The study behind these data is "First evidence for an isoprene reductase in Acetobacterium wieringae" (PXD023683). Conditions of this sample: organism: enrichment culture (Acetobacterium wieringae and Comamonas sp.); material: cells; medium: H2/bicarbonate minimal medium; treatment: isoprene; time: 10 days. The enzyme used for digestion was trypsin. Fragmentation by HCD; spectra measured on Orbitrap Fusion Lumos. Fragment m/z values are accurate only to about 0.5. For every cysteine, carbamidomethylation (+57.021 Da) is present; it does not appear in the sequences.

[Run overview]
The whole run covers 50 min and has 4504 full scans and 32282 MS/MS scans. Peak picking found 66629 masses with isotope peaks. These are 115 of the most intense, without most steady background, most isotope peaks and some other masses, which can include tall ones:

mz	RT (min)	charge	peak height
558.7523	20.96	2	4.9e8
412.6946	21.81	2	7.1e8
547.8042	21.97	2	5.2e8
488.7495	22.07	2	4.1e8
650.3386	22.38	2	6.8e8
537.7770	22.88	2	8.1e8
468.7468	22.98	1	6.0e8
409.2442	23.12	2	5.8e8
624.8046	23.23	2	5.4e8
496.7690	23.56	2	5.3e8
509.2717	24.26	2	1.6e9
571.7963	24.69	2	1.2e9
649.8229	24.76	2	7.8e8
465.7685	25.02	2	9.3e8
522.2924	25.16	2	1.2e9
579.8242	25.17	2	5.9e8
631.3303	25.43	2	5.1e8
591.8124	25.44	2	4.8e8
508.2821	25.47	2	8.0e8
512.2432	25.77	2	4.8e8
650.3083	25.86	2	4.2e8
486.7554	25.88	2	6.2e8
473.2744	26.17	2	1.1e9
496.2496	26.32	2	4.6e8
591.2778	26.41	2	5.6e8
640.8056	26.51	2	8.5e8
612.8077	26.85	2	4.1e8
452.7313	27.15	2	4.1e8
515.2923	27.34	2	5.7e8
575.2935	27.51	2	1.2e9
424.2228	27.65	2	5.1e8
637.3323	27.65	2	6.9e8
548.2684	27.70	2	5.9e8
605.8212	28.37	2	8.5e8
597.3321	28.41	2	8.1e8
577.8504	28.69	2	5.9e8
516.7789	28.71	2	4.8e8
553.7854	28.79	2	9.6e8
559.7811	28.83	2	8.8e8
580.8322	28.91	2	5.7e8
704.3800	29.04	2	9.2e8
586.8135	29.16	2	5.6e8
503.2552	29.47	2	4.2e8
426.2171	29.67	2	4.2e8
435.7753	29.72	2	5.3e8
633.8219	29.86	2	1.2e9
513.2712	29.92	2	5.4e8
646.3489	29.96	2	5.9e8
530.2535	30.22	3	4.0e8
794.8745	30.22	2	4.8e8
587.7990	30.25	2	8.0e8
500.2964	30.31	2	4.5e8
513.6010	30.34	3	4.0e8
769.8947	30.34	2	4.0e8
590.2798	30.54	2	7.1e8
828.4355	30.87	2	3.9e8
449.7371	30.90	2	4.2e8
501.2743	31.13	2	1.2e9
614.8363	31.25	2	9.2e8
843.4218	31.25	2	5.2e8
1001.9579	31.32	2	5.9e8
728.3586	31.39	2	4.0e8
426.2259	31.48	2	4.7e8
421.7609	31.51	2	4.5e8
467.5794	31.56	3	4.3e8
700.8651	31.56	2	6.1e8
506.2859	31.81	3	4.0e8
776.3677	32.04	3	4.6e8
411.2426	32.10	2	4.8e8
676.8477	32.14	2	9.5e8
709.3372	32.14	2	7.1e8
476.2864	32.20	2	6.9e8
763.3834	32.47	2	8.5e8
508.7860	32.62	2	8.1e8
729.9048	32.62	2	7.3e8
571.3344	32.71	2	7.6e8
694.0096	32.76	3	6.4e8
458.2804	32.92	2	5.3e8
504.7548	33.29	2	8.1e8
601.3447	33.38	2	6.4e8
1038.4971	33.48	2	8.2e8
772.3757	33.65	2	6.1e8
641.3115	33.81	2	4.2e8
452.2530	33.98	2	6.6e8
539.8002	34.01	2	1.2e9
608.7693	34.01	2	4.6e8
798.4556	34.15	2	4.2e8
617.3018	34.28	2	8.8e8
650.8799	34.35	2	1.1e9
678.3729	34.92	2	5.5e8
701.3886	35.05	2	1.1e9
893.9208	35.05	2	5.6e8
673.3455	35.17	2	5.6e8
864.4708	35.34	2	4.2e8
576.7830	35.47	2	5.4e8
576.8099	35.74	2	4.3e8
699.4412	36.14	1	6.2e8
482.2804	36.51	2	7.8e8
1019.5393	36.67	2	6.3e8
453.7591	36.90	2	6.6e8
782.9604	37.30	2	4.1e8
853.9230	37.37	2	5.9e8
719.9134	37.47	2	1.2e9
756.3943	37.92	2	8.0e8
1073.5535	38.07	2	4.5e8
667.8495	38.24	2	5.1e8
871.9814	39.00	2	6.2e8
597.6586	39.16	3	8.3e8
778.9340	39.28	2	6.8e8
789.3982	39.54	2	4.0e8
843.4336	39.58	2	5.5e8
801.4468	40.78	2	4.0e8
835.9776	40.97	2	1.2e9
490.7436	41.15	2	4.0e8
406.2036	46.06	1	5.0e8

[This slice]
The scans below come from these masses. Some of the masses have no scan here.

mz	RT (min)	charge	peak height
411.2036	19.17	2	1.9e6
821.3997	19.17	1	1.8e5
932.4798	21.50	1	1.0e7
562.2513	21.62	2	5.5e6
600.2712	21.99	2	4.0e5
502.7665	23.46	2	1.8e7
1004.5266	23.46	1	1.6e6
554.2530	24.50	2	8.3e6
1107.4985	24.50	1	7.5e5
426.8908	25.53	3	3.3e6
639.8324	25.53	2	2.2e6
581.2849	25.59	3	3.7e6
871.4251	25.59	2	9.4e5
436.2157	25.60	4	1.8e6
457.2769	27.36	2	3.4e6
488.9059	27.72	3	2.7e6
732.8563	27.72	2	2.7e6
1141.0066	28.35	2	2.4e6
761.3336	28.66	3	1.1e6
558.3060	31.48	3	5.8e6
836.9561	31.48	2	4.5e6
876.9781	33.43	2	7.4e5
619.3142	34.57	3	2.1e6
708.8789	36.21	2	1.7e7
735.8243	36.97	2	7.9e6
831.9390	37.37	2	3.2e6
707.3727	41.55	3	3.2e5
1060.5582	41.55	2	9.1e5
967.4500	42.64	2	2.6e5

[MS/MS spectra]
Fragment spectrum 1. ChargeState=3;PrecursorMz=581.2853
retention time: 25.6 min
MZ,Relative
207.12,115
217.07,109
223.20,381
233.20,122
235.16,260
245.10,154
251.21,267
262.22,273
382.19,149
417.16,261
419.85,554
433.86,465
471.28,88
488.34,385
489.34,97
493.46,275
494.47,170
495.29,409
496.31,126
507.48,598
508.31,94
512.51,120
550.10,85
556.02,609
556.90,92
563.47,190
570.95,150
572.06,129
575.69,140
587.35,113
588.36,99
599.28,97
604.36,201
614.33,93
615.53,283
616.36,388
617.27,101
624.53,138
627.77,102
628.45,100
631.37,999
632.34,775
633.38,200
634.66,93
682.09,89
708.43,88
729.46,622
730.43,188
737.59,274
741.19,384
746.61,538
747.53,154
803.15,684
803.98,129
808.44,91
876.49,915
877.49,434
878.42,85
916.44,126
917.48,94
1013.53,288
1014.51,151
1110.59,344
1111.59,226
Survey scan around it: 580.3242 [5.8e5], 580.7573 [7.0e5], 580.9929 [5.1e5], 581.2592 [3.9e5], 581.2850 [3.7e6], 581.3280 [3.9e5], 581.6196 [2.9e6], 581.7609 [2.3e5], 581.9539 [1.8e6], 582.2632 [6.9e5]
Rank 1: HIEDHPHFIQPESR
P(correct): 99%
Identified fragments: 223.20 (a2); 233.20 (b2-H2O); 251.21 (b2); 262.22 (y2); 433.86 (b7 2+); 471.28 (y4-NH3); 488.34 (y4); 489.34 (y4 isotope); 495.29 (b4); 496.31 (b4 isotope); 507.48 (y8 2+ or b8 2+); 556.02 (y9 2+); 575.69 (precursor-H2O 3+); 604.36 (a5); 614.33 (b5-H2O); 615.53 (y10-H2O 2+); 616.36 (y5); 617.27 (y5 isotope); 624.53 (y10 2+); 627.77 (b10 2+); 682.09 (y11 2+); 729.46 (y6); 730.43 (y6 isotope); 737.59 (y12-H2O 2+); 741.19 (b12 2+); 746.61 (y12 2+); 803.15 (y13 2+); 876.49 (y7); 877.49 (y7 isotope); 1013.53 (y8 or b8); 1110.59 (y9); 1111.59 (y9 isotope)

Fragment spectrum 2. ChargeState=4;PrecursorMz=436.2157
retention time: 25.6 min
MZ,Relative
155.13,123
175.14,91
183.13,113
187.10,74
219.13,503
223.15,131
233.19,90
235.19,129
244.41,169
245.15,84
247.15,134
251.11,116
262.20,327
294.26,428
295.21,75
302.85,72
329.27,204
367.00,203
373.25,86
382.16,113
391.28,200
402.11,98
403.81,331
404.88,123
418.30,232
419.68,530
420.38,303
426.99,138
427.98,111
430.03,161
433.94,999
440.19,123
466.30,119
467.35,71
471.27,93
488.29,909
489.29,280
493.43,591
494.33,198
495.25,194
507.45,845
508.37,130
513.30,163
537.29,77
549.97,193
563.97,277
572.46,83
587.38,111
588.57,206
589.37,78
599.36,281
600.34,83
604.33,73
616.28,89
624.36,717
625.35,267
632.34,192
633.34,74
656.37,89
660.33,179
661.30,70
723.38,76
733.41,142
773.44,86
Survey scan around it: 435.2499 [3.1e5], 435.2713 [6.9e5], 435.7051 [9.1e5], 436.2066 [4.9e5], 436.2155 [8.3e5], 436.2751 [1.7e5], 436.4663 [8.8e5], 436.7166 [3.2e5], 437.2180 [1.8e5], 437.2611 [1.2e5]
The same neutral mass as scan 1, in a different charge state and at about the same time. The peaks in common include that scan's b2, b7 2+, y2, y4, y5 and y10 2+.
Rank 1: HIEDHPHFIQPESR
P(correct): 99%
Identified fragments: 175.14 (y1); 223.15 (a2); 233.19 (b2-H2O); 251.11 (b2); 262.20 (y2); 373.25 (y3-H2O); 391.28 (y3); 433.94 (b7 2+); 471.27 (y4-NH3); 488.29 (y4); 489.29 (y4 isotope); 507.45 (y8 2+ or b8 2+); 563.97 (b9 2+); 599.36 (y5-NH3); 600.34 (y5-NH3 isotope); 604.33 (a5); 616.28 (y5); 624.36 (y10 2+); 632.34 (b5); 633.34 (b5 isotope)

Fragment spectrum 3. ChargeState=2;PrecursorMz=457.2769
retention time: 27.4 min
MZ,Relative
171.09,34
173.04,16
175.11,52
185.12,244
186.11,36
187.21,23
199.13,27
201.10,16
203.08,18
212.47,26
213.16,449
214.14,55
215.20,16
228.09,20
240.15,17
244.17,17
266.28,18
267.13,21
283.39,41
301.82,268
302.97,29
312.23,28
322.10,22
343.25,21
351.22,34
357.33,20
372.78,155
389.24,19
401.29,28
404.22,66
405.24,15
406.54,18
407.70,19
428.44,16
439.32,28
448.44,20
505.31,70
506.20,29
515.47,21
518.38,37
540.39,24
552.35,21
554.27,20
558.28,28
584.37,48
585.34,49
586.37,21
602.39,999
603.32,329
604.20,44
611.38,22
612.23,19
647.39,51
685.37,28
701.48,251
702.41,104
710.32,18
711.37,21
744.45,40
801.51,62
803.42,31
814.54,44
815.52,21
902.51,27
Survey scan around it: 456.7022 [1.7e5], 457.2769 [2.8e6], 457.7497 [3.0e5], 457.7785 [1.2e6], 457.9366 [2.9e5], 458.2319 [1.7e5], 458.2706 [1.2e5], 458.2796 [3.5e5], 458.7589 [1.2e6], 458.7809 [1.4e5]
Rank 1: VLVPTTGAR
P(correct): 99%
Identified fragments: 175.11 (y1); 185.12 (a2); 213.16 (b2); 301.82 (y6 2+); 312.23 (b3); 351.22 (y7 2+); 404.22 (y4); 405.24 (y4 isotope); 505.31 (y5); 506.20 (y5 isotope); 584.37 (y6-H2O); 585.34 (y6-NH3); 586.37 (y6-NH3 isotope); 602.39 (y6); 603.32 (y6 isotope); 611.38 (b6); 701.48 (y7); 702.41 (y7 isotope); 814.54 (y8); 815.52 (y8 isotope)

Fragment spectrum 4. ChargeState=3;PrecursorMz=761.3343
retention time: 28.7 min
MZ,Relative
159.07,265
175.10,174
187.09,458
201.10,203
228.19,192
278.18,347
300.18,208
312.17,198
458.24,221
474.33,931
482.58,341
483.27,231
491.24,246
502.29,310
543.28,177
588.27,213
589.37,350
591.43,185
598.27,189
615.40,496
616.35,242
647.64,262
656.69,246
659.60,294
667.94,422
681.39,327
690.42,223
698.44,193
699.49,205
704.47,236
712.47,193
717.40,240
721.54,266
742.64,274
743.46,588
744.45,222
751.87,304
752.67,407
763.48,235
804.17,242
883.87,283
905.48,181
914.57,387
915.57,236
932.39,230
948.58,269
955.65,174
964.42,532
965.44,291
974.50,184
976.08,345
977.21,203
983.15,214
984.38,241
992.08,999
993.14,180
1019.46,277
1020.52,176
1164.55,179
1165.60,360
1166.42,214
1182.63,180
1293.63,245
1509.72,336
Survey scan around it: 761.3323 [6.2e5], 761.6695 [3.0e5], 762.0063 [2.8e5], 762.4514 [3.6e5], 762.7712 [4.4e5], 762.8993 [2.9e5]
Rank 1: DAISESDRNN(+0.98)QSPYDDPVMK
P(correct): 45%
Lower-ranked matches: DAISESDRN(+0.98)NQSPYDDPVMK, 40%; DAISESDRNNQ(+0.98)SPYDDPVMK, 15%
These differ only in where the modification sits.
Identified fragments for the first candidate: 159.07 (a2); 187.09 (b2); 278.18 (y2); 300.18 (b3); 474.33 (y4); 543.28 (b10-H2O 2+); 589.37 (y5); 647.64 (y11 2+); 699.49 (b13-H2O 2+ or y18 3+); 704.47 (y6); 883.87 (y15 2+); 948.58 (y16 2+); 964.42 (y8); 965.44 (y8 isotope); 983.15 (y17-H2O 2+); 992.08 (y17 2+)

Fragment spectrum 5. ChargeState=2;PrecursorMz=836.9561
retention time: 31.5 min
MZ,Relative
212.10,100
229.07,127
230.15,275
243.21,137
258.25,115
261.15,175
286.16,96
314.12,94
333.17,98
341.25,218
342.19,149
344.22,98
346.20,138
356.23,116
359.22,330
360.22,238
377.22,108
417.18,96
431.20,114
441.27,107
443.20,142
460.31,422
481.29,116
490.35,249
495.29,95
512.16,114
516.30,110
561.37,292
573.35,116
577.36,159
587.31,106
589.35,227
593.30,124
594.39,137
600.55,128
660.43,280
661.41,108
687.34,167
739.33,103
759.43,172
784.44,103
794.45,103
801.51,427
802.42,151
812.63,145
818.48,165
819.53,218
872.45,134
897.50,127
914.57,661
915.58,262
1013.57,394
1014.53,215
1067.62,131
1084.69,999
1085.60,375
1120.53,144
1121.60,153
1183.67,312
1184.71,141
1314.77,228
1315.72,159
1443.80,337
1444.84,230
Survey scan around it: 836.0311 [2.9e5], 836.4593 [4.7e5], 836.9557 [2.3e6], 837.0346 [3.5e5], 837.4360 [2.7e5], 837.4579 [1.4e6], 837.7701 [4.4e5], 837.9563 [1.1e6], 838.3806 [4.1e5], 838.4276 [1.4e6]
Rank 1: TKEMVAVLNNINAQK
P(correct): 99%
Identified fragments: 212.10 (b2-H2O); 230.15 (b2); 341.25 (b3-H2O); 346.20 (y3); 359.22 (b3); 460.31 (y4); 490.35 (b4); 561.37 (a5); 573.35 (y5); 589.35 (b5); 660.43 (b6); 661.41 (b6 isotope); 687.34 (y6); 759.43 (b7); 784.44 (y7-NH3); 801.51 (y7); 802.42 (y7 isotope); 872.45 (b8); 897.50 (y8-NH3); 914.57 (y8); 915.58 (y8 isotope); 1013.57 (y9); 1014.53 (y9 isotope); 1067.62 (y10-NH3); 1084.69 (y10); 1085.60 (y10 isotope); 1183.67 (y11); 1184.71 (y11 isotope); 1314.77 (y12); 1315.72 (y12 isotope); 1443.80 (y13); 1444.84 (y13 isotope)

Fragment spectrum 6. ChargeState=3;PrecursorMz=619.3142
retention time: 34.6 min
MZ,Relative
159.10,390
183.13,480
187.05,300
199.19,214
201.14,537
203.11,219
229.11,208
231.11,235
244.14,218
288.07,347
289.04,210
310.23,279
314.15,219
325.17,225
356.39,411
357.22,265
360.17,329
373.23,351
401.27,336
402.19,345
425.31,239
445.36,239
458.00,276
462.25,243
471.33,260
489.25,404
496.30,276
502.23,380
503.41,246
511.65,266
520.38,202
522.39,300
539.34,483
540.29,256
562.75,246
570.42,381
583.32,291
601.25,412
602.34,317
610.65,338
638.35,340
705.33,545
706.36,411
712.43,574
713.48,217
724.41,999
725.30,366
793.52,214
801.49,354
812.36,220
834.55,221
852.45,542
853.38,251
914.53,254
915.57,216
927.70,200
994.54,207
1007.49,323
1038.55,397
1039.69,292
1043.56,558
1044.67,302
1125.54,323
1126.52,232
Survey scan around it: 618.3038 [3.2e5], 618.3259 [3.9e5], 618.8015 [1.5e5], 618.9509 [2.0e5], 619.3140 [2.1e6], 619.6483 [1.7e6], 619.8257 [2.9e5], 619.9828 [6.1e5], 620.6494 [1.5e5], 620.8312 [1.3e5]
Rank 1: EVNENNIEIYVHNLR
P(correct): 99%
Identified fragments: 201.14 (a2); 229.11 (b2); 288.07 (y2); 325.17 (b3-H2O); 401.27 (y6 2+); 402.19 (y3); 458.00 (y7 2+); 462.25 (y11 3+); 522.39 (y8 2+); 539.34 (y4); 638.35 (y5); 801.49 (y6); 914.53 (y7); 1043.56 (y8); 1044.67 (y8 isotope)

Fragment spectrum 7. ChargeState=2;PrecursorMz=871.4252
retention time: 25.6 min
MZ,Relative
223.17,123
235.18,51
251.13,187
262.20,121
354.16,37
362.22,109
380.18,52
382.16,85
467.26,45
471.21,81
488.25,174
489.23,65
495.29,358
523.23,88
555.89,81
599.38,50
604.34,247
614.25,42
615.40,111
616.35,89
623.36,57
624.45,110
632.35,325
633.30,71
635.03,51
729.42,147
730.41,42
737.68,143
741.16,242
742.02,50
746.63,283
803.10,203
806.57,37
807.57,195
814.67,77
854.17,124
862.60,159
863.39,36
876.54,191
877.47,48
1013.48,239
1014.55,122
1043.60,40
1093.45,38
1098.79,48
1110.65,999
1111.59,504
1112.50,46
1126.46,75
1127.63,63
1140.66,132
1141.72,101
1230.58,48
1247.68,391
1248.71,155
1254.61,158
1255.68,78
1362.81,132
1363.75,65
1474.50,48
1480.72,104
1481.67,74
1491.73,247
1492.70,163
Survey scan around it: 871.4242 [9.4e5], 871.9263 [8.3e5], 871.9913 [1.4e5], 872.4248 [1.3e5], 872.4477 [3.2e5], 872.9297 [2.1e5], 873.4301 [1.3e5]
Same neutral mass as scan 1, in a different charge state and at about the same time. The peaks in common include scan 1's y4, y5, y7, y9, y9 2+, y10 2+, y12 2+ and y13 2+.
Rank 1: HIEDHPHFIQPESR
P(correct): 99%
Identified fragments: 223.17 (a2); 251.13 (b2); 262.20 (y2); 362.22 (b3-H2O); 380.18 (b3); 467.26 (a4); 471.21 (y4-NH3); 488.25 (y4); 489.23 (y4 isotope); 495.29 (b4); 555.89 (y9 2+); 599.38 (y5-NH3); 604.34 (a5); 614.25 (b5-H2O); 616.35 (y5); 624.45 (y10 2+); 632.35 (b5); 633.30 (b5 isotope); 729.42 (y6 or b6); 741.16 (b12 2+); 746.63 (y12 2+); 803.10 (y13 2+); 862.60 (precursor-H2O 2+); 876.54 (y7); 877.47 (y7 isotope); 1013.48 (b8 or y8); 1110.65 (y9); 1111.59 (y9 isotope); 1126.46 (b9); 1127.63 (b9 isotope); 1230.58 (y10-NH3); 1247.68 (y10); 1248.71 (y10 isotope); 1254.61 (b10); 1255.68 (b10 isotope); 1362.81 (y11); 1363.75 (y11 isotope); 1480.72 (b12); 1481.67 (b12 isotope); 1491.73 (y12); 1492.70 (y12 isotope)

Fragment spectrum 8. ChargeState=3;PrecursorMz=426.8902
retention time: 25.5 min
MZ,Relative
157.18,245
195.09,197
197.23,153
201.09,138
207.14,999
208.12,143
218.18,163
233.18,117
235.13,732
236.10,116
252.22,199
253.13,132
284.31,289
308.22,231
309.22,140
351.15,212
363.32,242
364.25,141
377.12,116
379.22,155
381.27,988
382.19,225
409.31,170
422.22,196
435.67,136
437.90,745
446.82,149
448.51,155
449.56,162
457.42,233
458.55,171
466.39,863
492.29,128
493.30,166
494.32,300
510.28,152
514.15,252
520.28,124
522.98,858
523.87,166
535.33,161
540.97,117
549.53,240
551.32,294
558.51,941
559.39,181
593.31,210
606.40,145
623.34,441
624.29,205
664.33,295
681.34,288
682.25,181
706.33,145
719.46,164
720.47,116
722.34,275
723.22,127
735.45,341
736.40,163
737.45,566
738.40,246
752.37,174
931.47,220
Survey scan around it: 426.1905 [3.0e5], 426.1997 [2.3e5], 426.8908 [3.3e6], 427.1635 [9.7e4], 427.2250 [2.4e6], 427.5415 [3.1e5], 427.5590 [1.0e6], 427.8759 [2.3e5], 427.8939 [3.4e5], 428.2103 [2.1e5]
Rank 1: YALGHNLEPHK
P(correct): 99%
Identified fragments: 207.14 (a2); 235.13 (b2); 284.31 (y2); 381.27 (y3); 382.19 (y3 isotope); 437.90 (y7 2+); 466.39 (y8 2+); 492.29 (y4-H2O); 493.30 (y4-NH3); 510.28 (y4); 522.98 (y9 2+); 558.51 (y10 2+); 606.40 (y5-NH3); 623.34 (y5); 624.29 (y5 isotope); 737.45 (y6); 738.40 (y6 isotope); 931.47 (y8)

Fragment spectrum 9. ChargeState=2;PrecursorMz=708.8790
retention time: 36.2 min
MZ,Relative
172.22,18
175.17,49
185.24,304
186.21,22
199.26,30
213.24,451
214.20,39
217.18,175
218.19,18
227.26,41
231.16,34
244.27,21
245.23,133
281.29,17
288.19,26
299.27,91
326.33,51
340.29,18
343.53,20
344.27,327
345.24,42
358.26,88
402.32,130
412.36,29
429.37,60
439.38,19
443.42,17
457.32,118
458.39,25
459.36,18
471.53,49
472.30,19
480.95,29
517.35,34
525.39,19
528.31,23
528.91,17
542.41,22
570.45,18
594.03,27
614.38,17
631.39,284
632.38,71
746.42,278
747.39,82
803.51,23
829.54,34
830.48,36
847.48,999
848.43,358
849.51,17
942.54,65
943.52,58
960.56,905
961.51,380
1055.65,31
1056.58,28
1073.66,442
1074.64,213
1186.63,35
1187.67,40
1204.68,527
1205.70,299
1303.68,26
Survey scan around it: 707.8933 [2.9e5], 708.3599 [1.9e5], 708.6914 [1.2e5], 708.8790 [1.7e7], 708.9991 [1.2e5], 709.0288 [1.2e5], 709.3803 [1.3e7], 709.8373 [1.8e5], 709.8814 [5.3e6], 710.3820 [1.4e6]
Rank 1: LVMLLTDNDNIR
P(correct): 99%
Identified fragments: 175.17 (y1); 185.24 (a2); 213.24 (b2); 288.19 (y2); 326.33 (b3-H2O); 344.27 (b3); 402.32 (y3); 429.37 (a4); 439.38 (b4-H2O); 457.32 (b4); 458.39 (b4 isotope); 480.95 (y8 2+); 517.35 (y4); 528.31 (y9-H2O 2+); 542.41 (a5); 570.45 (b5); 614.38 (y5-NH3); 631.39 (y5); 632.38 (y5 isotope); 746.42 (y6); 747.39 (y6 isotope); 829.54 (y7-H2O); 830.48 (y7-NH3); 847.48 (y7); 848.43 (y7 isotope); 942.54 (y8-H2O); 960.56 (y8); 961.51 (y8 isotope); 1055.65 (y9-H2O); 1073.66 (y9); 1074.64 (y9 isotope); 1186.63 (y10-H2O); 1187.67 (y10-NH3); 1204.68 (y10); 1205.70 (y10 isotope); 1303.68 (y11)

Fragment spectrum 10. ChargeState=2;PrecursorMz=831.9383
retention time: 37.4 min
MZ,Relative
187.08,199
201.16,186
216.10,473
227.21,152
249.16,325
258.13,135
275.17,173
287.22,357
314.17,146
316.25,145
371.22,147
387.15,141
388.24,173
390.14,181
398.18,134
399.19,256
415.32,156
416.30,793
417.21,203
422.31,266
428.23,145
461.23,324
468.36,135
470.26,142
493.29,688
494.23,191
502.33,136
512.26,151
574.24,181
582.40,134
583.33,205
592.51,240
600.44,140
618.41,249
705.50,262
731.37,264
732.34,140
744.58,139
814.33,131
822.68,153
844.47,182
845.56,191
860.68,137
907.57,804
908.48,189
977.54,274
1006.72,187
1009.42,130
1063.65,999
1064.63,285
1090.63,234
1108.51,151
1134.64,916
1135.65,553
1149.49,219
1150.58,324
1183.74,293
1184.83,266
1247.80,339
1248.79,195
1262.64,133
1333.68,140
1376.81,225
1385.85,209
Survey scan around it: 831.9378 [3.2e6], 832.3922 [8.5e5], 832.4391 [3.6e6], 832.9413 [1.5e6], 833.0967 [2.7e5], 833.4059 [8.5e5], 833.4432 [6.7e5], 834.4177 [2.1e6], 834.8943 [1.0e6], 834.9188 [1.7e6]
Rank 1: TNAELAGVSDLVAFQK
P(correct): 99%
Identified fragments: 216.10 (b2); 275.17 (y2); 287.22 (b3); 388.24 (a4); 398.18 (b4-H2O); 399.19 (b4-NH3); 416.30 (b4); 417.21 (b4 isotope); 422.31 (y3); 493.29 (y4); 494.23 (y4 isotope); 512.26 (b5-NH3); 582.40 (b6-H2O); 583.33 (b6-NH3); 592.51 (y5); 600.44 (b6); 705.50 (y6); 907.57 (y8); 908.48 (y8 isotope); 1006.72 (y9); 1063.65 (y10); 1064.63 (y10 isotope); 1134.64 (y11); 1135.65 (y11 isotope); 1247.80 (y12); 1248.79 (y12 isotope); 1376.81 (y13)

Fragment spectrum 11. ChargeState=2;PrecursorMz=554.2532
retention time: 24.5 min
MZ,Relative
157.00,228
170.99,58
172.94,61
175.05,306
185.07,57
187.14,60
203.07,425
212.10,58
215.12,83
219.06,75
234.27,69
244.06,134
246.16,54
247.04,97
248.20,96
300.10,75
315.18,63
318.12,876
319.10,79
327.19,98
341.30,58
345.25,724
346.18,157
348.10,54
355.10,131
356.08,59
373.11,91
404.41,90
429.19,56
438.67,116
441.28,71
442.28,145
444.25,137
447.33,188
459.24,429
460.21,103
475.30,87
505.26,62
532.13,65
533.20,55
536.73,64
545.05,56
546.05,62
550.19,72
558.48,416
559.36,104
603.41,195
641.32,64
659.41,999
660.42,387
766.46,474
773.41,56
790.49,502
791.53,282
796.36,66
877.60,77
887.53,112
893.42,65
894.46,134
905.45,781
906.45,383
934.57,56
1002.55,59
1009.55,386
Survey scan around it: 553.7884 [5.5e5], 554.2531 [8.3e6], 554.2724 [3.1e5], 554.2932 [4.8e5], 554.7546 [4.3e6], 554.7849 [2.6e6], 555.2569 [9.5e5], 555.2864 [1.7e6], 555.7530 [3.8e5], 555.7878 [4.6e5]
Rank 1: SDDMTVNPTK
P(correct): 99%
Identified fragments: 175.05 (a2); 185.07 (b2-H2O); 203.07 (b2); 248.20 (y2); 300.10 (b3-H2O); 318.12 (b3); 327.19 (y3-H2O); 345.25 (y3); 441.28 (y4-H2O); 442.28 (y4-NH3); 444.25 (y8-H2O 2+); 459.24 (y4); 460.21 (y4 isotope); 532.13 (b5-H2O); 550.19 (b5); 558.48 (y5); 559.36 (y5 isotope); 641.32 (y6-H2O); 659.41 (y6); 660.42 (y6 isotope); 773.41 (y7-NH3); 790.49 (y7); 791.53 (y7 isotope); 887.53 (y8-H2O); 905.45 (y8); 906.45 (y8 isotope); 1002.55 (y9-H2O)

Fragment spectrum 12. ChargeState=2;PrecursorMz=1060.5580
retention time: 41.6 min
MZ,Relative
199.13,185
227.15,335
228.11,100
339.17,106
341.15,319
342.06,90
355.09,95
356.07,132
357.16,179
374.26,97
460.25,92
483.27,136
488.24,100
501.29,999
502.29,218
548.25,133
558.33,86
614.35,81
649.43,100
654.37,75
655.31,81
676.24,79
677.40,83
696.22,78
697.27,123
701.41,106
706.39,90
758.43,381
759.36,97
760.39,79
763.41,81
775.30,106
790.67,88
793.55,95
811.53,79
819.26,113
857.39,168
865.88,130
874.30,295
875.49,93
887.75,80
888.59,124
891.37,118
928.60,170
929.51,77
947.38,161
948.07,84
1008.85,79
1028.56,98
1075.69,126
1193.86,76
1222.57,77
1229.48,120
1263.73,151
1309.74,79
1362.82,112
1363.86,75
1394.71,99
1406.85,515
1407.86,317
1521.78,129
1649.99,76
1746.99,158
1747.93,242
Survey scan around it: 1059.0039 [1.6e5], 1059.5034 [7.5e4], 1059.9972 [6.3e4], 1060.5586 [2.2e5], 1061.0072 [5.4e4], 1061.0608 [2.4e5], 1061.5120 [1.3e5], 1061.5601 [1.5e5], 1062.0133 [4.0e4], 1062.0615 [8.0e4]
Rank 1: ILFPENPSFFAVGSIPQEK
P(correct): 99%
Identified fragments: 199.13 (a2); 227.15 (b2); 374.26 (b3); 483.27 (y4-H2O); 501.29 (y4); 502.29 (y4 isotope); 614.35 (y5); 701.41 (y6); 758.43 (y7); 759.36 (y7 isotope); 793.55 (b7-H2O); 811.53 (b7); 874.30 (y16 2+); 928.60 (y9); 929.51 (y9 isotope); 1028.56 (b9-NH3); 1075.69 (y10); 1263.73 (b11); 1309.74 (y12); 1362.82 (b12); 1363.86 (b12 isotope); 1406.85 (y13); 1407.86 (y13 isotope); 1649.99 (y15); 1746.99 (y16)

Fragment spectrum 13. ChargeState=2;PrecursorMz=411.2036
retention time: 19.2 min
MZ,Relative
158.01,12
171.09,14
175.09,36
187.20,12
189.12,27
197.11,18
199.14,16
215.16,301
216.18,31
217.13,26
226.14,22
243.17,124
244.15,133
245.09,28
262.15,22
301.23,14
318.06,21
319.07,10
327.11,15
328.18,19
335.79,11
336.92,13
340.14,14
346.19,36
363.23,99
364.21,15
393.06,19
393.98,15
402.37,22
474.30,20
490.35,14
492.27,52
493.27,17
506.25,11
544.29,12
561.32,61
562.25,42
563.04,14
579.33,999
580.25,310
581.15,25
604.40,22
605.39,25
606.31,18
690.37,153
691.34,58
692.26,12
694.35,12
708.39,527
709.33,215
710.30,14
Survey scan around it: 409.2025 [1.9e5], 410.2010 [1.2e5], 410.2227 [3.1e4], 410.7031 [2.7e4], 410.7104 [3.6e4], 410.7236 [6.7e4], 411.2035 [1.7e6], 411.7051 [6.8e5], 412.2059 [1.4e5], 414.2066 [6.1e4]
Rank 1: IESETSR
P(correct): 98%
Identified fragments: 175.09 (y1); 215.16 (a2); 226.14 (b2-NH3); 243.17 (b2); 244.15 (y2-H2O); 262.15 (y2); 346.19 (y3-NH3); 363.23 (y3); 364.21 (y3 isotope); 402.37 (precursor-H2O 2+); 492.27 (y4); 493.27 (y4 isotope); 561.32 (y5-H2O); 579.33 (y5); 580.25 (y5 isotope); 690.37 (y6-H2O); 708.39 (y6); 709.33 (y6 isotope)

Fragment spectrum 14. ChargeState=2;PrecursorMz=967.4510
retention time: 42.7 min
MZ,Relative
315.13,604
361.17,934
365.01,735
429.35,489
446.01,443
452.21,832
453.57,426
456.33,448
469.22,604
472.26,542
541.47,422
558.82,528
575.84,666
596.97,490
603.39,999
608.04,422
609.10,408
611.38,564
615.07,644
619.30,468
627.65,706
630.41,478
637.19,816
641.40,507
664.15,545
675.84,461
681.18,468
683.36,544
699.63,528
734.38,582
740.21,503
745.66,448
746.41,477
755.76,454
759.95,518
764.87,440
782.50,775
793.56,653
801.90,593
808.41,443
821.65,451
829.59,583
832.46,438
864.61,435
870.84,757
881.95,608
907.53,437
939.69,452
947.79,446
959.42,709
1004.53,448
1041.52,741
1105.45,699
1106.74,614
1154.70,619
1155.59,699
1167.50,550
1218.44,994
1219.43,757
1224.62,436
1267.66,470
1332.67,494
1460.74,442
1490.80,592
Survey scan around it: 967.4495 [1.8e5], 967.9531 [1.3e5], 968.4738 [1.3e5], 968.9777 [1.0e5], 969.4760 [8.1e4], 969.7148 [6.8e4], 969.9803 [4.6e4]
Rank 1: MGGDIEILTEM(+15.99)LYSMSK
P(correct): 85%
Identified fragments: 361.17 (b4); 365.01 (y3); 452.21 (y4); 603.39 (b6); 615.07 (y5); 1004.53 (y8); 1105.45 (y9); 1218.44 (y10); 1219.43 (y10 isotope); 1460.74 (y12)

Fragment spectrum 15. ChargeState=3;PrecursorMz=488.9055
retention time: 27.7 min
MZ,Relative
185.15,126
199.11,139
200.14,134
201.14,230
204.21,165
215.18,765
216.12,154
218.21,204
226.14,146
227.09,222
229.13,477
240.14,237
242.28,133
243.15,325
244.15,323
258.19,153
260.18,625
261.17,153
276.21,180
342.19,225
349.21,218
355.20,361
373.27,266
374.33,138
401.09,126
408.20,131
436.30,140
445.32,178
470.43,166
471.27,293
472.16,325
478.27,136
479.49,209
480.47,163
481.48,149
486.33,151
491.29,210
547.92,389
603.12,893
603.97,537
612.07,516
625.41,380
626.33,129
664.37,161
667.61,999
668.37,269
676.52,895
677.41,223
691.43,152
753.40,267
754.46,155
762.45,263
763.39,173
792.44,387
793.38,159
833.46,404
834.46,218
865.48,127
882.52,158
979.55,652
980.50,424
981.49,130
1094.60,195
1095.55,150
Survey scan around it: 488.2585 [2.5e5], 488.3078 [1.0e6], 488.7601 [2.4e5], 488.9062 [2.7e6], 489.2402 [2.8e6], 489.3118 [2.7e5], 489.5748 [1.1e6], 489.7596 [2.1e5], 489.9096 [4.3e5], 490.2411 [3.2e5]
Rank 1: LEQDPEKFEMAK
P(correct): 99%
Identified fragments: 201.14 (y2-NH3); 215.18 (a2); 218.21 (y2); 243.15 (b2); 349.21 (y3); 478.27 (y4); 486.33 (b4); 547.92 (y9 2+); 612.07 (y10 2+); 625.41 (y5); 626.33 (y5 isotope); 676.52 (y11 2+); 753.40 (y6); 754.46 (y6 isotope); 882.52 (y7); 979.55 (y8); 980.50 (y8 isotope); 1094.60 (y9); 1095.55 (y9 isotope)

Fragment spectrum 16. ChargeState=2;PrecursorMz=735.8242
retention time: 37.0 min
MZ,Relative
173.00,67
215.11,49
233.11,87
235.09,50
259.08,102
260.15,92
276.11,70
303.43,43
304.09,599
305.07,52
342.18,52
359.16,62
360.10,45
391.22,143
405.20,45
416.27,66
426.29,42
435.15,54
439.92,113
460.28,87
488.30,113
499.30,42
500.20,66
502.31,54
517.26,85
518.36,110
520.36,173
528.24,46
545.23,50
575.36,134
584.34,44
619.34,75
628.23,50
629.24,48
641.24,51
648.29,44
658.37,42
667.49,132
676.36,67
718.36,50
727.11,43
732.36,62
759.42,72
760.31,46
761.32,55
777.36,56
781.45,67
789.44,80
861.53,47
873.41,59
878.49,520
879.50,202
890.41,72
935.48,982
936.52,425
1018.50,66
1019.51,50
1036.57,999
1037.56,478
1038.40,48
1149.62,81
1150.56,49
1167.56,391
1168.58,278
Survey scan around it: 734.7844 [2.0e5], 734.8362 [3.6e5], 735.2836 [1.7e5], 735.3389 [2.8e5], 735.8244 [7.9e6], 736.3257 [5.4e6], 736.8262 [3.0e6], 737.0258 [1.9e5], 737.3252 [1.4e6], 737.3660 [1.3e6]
Rank 1: DGMMTGPNFEMLK
P(correct): 99%
Identified fragments: 173.00 (b2); 276.11 (a3); 304.09 (b3); 391.22 (y3); 435.15 (b4); 439.92 (y7 2+); 502.31 (y4-H2O); 520.36 (y4); 584.34 (y10 2+); 667.49 (y5); 781.45 (y6); 861.53 (y7-NH3); 878.49 (y7); 879.50 (y7 isotope); 935.48 (y8); 936.52 (y8 isotope); 1018.50 (y9-H2O); 1036.57 (y9); 1037.56 (y9 isotope); 1149.62 (y10-H2O); 1167.56 (y10); 1168.58 (y10 isotope)

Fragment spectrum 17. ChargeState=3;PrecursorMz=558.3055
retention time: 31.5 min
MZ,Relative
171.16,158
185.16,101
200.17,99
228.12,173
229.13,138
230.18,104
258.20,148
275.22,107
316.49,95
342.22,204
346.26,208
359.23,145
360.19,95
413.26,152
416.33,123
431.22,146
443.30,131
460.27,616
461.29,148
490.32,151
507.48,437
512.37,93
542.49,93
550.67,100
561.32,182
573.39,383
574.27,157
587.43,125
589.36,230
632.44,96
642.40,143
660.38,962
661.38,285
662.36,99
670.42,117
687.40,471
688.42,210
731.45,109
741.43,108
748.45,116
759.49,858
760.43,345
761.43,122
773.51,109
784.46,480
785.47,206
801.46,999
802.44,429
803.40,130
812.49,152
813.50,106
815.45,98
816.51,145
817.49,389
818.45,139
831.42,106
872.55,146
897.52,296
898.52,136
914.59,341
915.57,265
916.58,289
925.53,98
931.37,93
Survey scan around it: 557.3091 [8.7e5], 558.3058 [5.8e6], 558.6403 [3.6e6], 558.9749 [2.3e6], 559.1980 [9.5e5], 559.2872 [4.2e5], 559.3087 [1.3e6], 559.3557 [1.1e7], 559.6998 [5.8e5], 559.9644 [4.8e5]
The same neutral mass as scan 5, in a different charge state and at about the same time. The peaks in common include scan 5's b7, b8, y3, y4, y5, y6, y7 and y8.
Rank 1: TKEMVAVLNNINAQK
P(correct): 99%
Identified fragments: 258.20 (y2-NH3); 275.22 (y2); 342.22 (b3-NH3); 346.26 (y3); 359.23 (b3); 443.30 (y4-NH3); 460.27 (y4); 461.29 (y4 isotope); 490.32 (b4); 507.48 (y9 2+); 561.32 (a5); 573.39 (y5); 574.27 (y5 isotope); 589.36 (b5); 632.44 (a6); 642.40 (b6-H2O); 660.38 (b6); 661.38 (b6 isotope); 670.42 (y6-NH3); 687.40 (y6); 688.42 (y6 isotope); 741.43 (b7-H2O); 759.49 (b7); 760.43 (b7 isotope); 801.46 (y7); 802.44 (y7 isotope); 872.55 (b8); 914.59 (y8)

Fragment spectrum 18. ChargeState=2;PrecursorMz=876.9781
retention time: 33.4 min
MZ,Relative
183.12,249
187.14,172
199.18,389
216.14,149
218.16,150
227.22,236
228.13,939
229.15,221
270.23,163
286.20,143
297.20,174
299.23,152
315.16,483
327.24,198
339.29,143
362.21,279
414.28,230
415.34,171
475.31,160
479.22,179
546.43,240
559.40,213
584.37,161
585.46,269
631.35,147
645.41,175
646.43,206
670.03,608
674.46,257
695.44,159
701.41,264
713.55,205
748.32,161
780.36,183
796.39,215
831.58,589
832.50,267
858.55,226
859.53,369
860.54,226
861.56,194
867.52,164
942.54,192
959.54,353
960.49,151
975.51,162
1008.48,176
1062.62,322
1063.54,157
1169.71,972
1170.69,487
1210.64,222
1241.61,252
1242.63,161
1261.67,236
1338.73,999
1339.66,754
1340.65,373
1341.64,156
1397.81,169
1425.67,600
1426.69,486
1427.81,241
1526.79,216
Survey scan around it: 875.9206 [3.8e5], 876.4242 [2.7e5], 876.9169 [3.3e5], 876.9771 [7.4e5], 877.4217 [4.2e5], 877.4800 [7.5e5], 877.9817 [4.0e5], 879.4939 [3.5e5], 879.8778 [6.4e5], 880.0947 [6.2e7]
Rank 1: IIEGGNPLQGEVAISGAK
P(correct): 99%
Identified fragments: 199.18 (a2); 218.16 (y2); 227.22 (b2); 362.21 (y4); 475.31 (y5); 546.43 (y6); 584.37 (b6); 585.46 (y12 2+); 645.41 (y7); 831.58 (y9); 832.50 (y9 isotope); 942.54 (y10-NH3); 959.54 (y10); 960.49 (y10 isotope); 1169.71 (y12); 1170.69 (y12 isotope); 1261.67 (b13-NH3); 1397.81 (y15); 1526.79 (y16)

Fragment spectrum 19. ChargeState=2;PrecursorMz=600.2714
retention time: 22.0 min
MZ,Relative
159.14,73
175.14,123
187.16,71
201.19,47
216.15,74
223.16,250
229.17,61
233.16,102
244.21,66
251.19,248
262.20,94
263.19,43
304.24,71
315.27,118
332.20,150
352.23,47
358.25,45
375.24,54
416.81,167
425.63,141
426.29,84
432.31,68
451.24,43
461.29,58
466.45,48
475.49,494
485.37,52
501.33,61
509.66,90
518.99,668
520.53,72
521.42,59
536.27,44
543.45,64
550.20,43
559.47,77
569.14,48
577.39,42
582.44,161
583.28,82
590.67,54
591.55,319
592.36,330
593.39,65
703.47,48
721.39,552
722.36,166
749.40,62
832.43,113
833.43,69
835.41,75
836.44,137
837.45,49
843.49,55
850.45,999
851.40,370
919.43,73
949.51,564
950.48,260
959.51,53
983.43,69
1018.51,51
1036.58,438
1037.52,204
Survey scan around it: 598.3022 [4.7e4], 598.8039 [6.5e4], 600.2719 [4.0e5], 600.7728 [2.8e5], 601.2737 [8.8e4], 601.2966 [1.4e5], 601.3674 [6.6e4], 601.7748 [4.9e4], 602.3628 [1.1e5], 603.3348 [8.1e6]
Rank 1: YSVEECKER
P(correct): 99%
Identified fragments: 175.14 (y1); 223.16 (a2); 233.16 (b2-H2O); 251.19 (b2); 304.24 (y2); 332.20 (b3-H2O); 416.81 (y6-H2O 2+); 425.63 (y6 2+); 432.31 (y3); 451.24 (a4); 461.29 (b4-H2O); 475.49 (y7 2+); 518.99 (y8 2+); 591.55 (precursor-H2O 2+); 592.36 (y4); 593.39 (y4 isotope); 703.47 (y5-H2O); 721.39 (y5); 722.36 (y5 isotope); 832.43 (y6-H2O); 850.45 (y6); 851.40 (y6 isotope); 949.51 (y7); 950.48 (y7 isotope); 1018.51 (y8-H2O); 1036.58 (y8); 1037.52 (y8 isotope)

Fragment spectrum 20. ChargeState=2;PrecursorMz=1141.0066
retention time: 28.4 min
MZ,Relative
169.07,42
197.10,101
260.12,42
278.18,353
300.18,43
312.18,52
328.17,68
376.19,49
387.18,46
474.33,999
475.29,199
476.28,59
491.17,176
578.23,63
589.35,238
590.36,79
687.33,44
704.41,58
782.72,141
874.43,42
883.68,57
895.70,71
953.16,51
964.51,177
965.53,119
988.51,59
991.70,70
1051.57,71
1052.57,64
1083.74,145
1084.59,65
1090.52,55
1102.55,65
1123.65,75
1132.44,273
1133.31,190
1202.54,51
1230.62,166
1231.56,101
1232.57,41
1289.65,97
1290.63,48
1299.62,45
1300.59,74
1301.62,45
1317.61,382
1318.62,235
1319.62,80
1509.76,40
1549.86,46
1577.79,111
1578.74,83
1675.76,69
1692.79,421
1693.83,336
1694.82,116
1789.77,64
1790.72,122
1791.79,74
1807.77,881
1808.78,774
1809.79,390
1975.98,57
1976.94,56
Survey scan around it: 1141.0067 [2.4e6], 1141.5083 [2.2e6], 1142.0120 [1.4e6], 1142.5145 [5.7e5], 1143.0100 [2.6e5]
Rank 1: DAISESDRNNQSPYDDPVMK
P(correct): 99%
Identified fragments: 169.07 (b2-H2O); 260.12 (y2-H2O); 278.18 (y2); 300.18 (b3); 387.18 (b4); 474.33 (y4); 475.29 (y4 isotope); 589.35 (y5); 687.33 (y6-NH3); 704.41 (y6); 782.72 (y13 2+); 874.43 (b8); 883.68 (y15 2+); 964.51 (y8); 965.53 (y8 isotope); 988.51 (b9); 991.70 (y17 2+); 1051.57 (y9); 1083.74 (y19 2+); 1102.55 (b10); 1202.54 (a11); 1230.62 (b11); 1231.56 (b11 isotope); 1289.65 (a12); 1299.62 (b12-H2O); 1300.59 (b12-NH3); 1301.62 (b12-NH3 isotope); 1317.61 (b12); 1318.62 (b12 isotope); 1577.79 (b14); 1578.74 (b14 isotope); 1675.76 (b15-NH3); 1692.79 (b15); 1693.83 (b15 isotope); 1789.77 (b16-H2O); 1790.72 (b16-NH3); 1791.79 (b16-NH3 isotope); 1807.77 (b16); 1808.78 (b16 isotope); 1975.98 (a18)

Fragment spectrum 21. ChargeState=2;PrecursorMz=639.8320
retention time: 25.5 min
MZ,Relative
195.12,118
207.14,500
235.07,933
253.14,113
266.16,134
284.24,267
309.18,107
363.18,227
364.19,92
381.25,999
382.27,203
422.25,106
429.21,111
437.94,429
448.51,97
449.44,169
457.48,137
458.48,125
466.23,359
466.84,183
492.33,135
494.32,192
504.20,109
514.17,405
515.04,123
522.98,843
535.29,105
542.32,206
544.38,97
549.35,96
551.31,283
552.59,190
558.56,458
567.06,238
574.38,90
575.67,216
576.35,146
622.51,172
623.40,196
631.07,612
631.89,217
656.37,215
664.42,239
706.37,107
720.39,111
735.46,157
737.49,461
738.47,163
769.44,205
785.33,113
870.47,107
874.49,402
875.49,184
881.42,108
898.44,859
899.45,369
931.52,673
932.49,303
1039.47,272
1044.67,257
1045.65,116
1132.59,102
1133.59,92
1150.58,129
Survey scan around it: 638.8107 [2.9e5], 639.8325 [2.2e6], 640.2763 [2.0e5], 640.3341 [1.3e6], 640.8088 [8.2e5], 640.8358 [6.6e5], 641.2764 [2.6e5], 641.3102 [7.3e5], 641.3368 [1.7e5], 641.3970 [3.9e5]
The same neutral mass as scan 8, in a different charge state and at about the same time. Shared peaks include that scan's y3, y5, y6, y7 2+, y8, y8 2+, y9 2+ and y10 2+.
Rank 1: YALGHNLEPHK
P(correct): 99%
Identified fragments: 207.14 (a2); 235.07 (b2); 266.16 (y2-H2O); 284.24 (y2); 363.18 (y3-H2O); 381.25 (y3); 382.27 (y3 isotope); 437.94 (y7 2+); 466.23 (y8 2+); 492.33 (y4-H2O); 522.98 (y9 2+); 542.32 (b5); 558.56 (y10 2+); 623.40 (y5); 631.07 (precursor-H2O 2+); 656.37 (b6); 720.39 (y6-NH3); 737.49 (y6); 738.47 (y6 isotope); 769.44 (b7); 870.47 (a8); 874.49 (y7); 875.49 (y7 isotope); 881.42 (b8-NH3); 898.44 (b8); 899.45 (b8 isotope); 931.52 (y8); 932.49 (y8 isotope); 1044.67 (y9); 1045.65 (y9 isotope); 1132.59 (b10)

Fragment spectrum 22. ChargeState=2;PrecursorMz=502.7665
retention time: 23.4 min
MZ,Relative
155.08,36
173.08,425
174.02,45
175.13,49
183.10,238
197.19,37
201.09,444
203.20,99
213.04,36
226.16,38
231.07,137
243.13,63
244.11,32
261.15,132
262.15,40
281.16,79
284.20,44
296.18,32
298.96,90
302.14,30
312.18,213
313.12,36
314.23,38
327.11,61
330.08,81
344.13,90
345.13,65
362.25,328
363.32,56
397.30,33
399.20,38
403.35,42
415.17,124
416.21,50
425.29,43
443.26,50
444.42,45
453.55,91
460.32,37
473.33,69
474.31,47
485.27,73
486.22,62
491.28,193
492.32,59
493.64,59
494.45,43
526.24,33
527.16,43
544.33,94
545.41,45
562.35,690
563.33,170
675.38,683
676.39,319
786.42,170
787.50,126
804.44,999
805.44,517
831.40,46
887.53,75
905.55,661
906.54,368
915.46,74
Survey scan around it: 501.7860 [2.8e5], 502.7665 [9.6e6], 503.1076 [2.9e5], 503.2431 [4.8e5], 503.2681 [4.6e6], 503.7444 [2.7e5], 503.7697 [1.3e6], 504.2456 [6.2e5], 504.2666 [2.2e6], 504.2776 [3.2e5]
Rank 1: VTELAETNK
P(correct): 99%
Identified fragments: 173.08 (a2); 183.10 (b2-H2O); 201.09 (b2); 243.13 (y2-H2O); 261.15 (y2); 302.14 (a3); 312.18 (b3-H2O); 330.08 (b3); 344.13 (y3-H2O); 362.25 (y3); 363.32 (y3 isotope); 425.29 (b4-H2O); 443.26 (b4); 453.55 (y8 2+); 473.33 (y4-H2O); 491.28 (y4); 492.32 (y4 isotope); 544.33 (y5-H2O); 545.41 (y5-H2O isotope); 562.35 (y5); 563.33 (y5 isotope); 675.38 (y6); 676.39 (y6 isotope); 786.42 (y7-H2O); 804.44 (y7); 805.44 (y7 isotope); 887.53 (y8-H2O); 905.55 (y8); 906.54 (y8 isotope)

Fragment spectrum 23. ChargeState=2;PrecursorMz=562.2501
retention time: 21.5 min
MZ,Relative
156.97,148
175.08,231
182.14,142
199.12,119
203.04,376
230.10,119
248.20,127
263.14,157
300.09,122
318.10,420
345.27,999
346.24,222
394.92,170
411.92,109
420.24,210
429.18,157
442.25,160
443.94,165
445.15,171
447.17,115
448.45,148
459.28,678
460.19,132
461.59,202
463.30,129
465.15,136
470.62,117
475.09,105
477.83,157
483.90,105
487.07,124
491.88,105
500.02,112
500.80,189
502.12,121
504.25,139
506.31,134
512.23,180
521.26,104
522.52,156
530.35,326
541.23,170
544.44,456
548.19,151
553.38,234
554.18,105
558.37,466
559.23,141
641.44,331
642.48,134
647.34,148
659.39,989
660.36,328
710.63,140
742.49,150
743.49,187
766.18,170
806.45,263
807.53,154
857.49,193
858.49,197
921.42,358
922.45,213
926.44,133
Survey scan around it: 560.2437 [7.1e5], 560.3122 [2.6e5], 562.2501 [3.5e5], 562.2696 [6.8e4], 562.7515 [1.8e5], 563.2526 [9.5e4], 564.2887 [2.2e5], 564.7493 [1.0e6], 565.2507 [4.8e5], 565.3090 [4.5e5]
Relative to scan 11, the neutral mass is about 15.99 Da heavier. The peaks in common include scan 11's b2, b3, y2, y3, y4, y5 and y6. Moved by the same mass: that scan's y7 to 806.45, y8 to 921.42.
Rank 1: SDDM(+15.99)TVNPTK
P(correct): 99%
Identified fragments: 175.08 (a2); 203.04 (b2); 248.20 (y2); 300.09 (b3-H2O); 318.10 (b3); 345.27 (y3); 442.25 (y4-NH3); 447.17 (b4-H2O); 459.28 (y4); 460.19 (y4 isotope); 465.15 (b4); 548.19 (b5-H2O); 553.38 (precursor-H2O 2+); 558.37 (y5); 559.23 (y5 isotope); 647.34 (b6-H2O); 659.39 (y6); 660.36 (y6 isotope); 806.45 (y7); 807.53 (y7 isotope); 921.42 (y8); 922.45 (y8 isotope)

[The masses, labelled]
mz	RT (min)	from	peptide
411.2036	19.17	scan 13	IESETSR
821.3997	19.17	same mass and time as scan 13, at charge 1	IESETSR
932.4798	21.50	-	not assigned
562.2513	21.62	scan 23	SDDM(+15.99)TVNPTK
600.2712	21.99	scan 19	YSVEECKER
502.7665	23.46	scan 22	VTELAETNK
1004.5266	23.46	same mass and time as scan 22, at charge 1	VTELAETNK
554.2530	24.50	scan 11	SDDMTVNPTK
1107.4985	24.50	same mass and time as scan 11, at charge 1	SDDMTVNPTK
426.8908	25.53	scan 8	YALGHNLEPHK
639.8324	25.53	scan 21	YALGHNLEPHK
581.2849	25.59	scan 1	HIEDHPHFIQPESR
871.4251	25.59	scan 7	HIEDHPHFIQPESR
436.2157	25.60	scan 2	HIEDHPHFIQPESR
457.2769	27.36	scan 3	VLVPTTGAR
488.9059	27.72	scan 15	LEQDPEKFEMAK
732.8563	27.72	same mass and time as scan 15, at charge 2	LEQDPEKFEMAK
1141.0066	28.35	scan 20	DAISESDRNNQSPYDDPVMK
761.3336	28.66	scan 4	DAISESDRNN(+0.98)QSPYDDPVMK (site uncertain)
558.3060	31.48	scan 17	TKEMVAVLNNINAQK
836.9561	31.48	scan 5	TKEMVAVLNNINAQK
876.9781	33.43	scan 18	IIEGGNPLQGEVAISGAK
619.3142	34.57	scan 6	EVNENNIEIYVHNLR
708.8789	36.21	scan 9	LVMLLTDNDNIR
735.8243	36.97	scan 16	DGMMTGPNFEMLK
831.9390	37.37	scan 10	TNAELAGVSDLVAFQK
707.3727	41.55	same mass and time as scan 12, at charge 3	ILFPENPSFFAVGSIPQEK
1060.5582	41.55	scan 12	ILFPENPSFFAVGSIPQEK
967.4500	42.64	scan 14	MGGDIEILTEM(+15.99)LYSMSK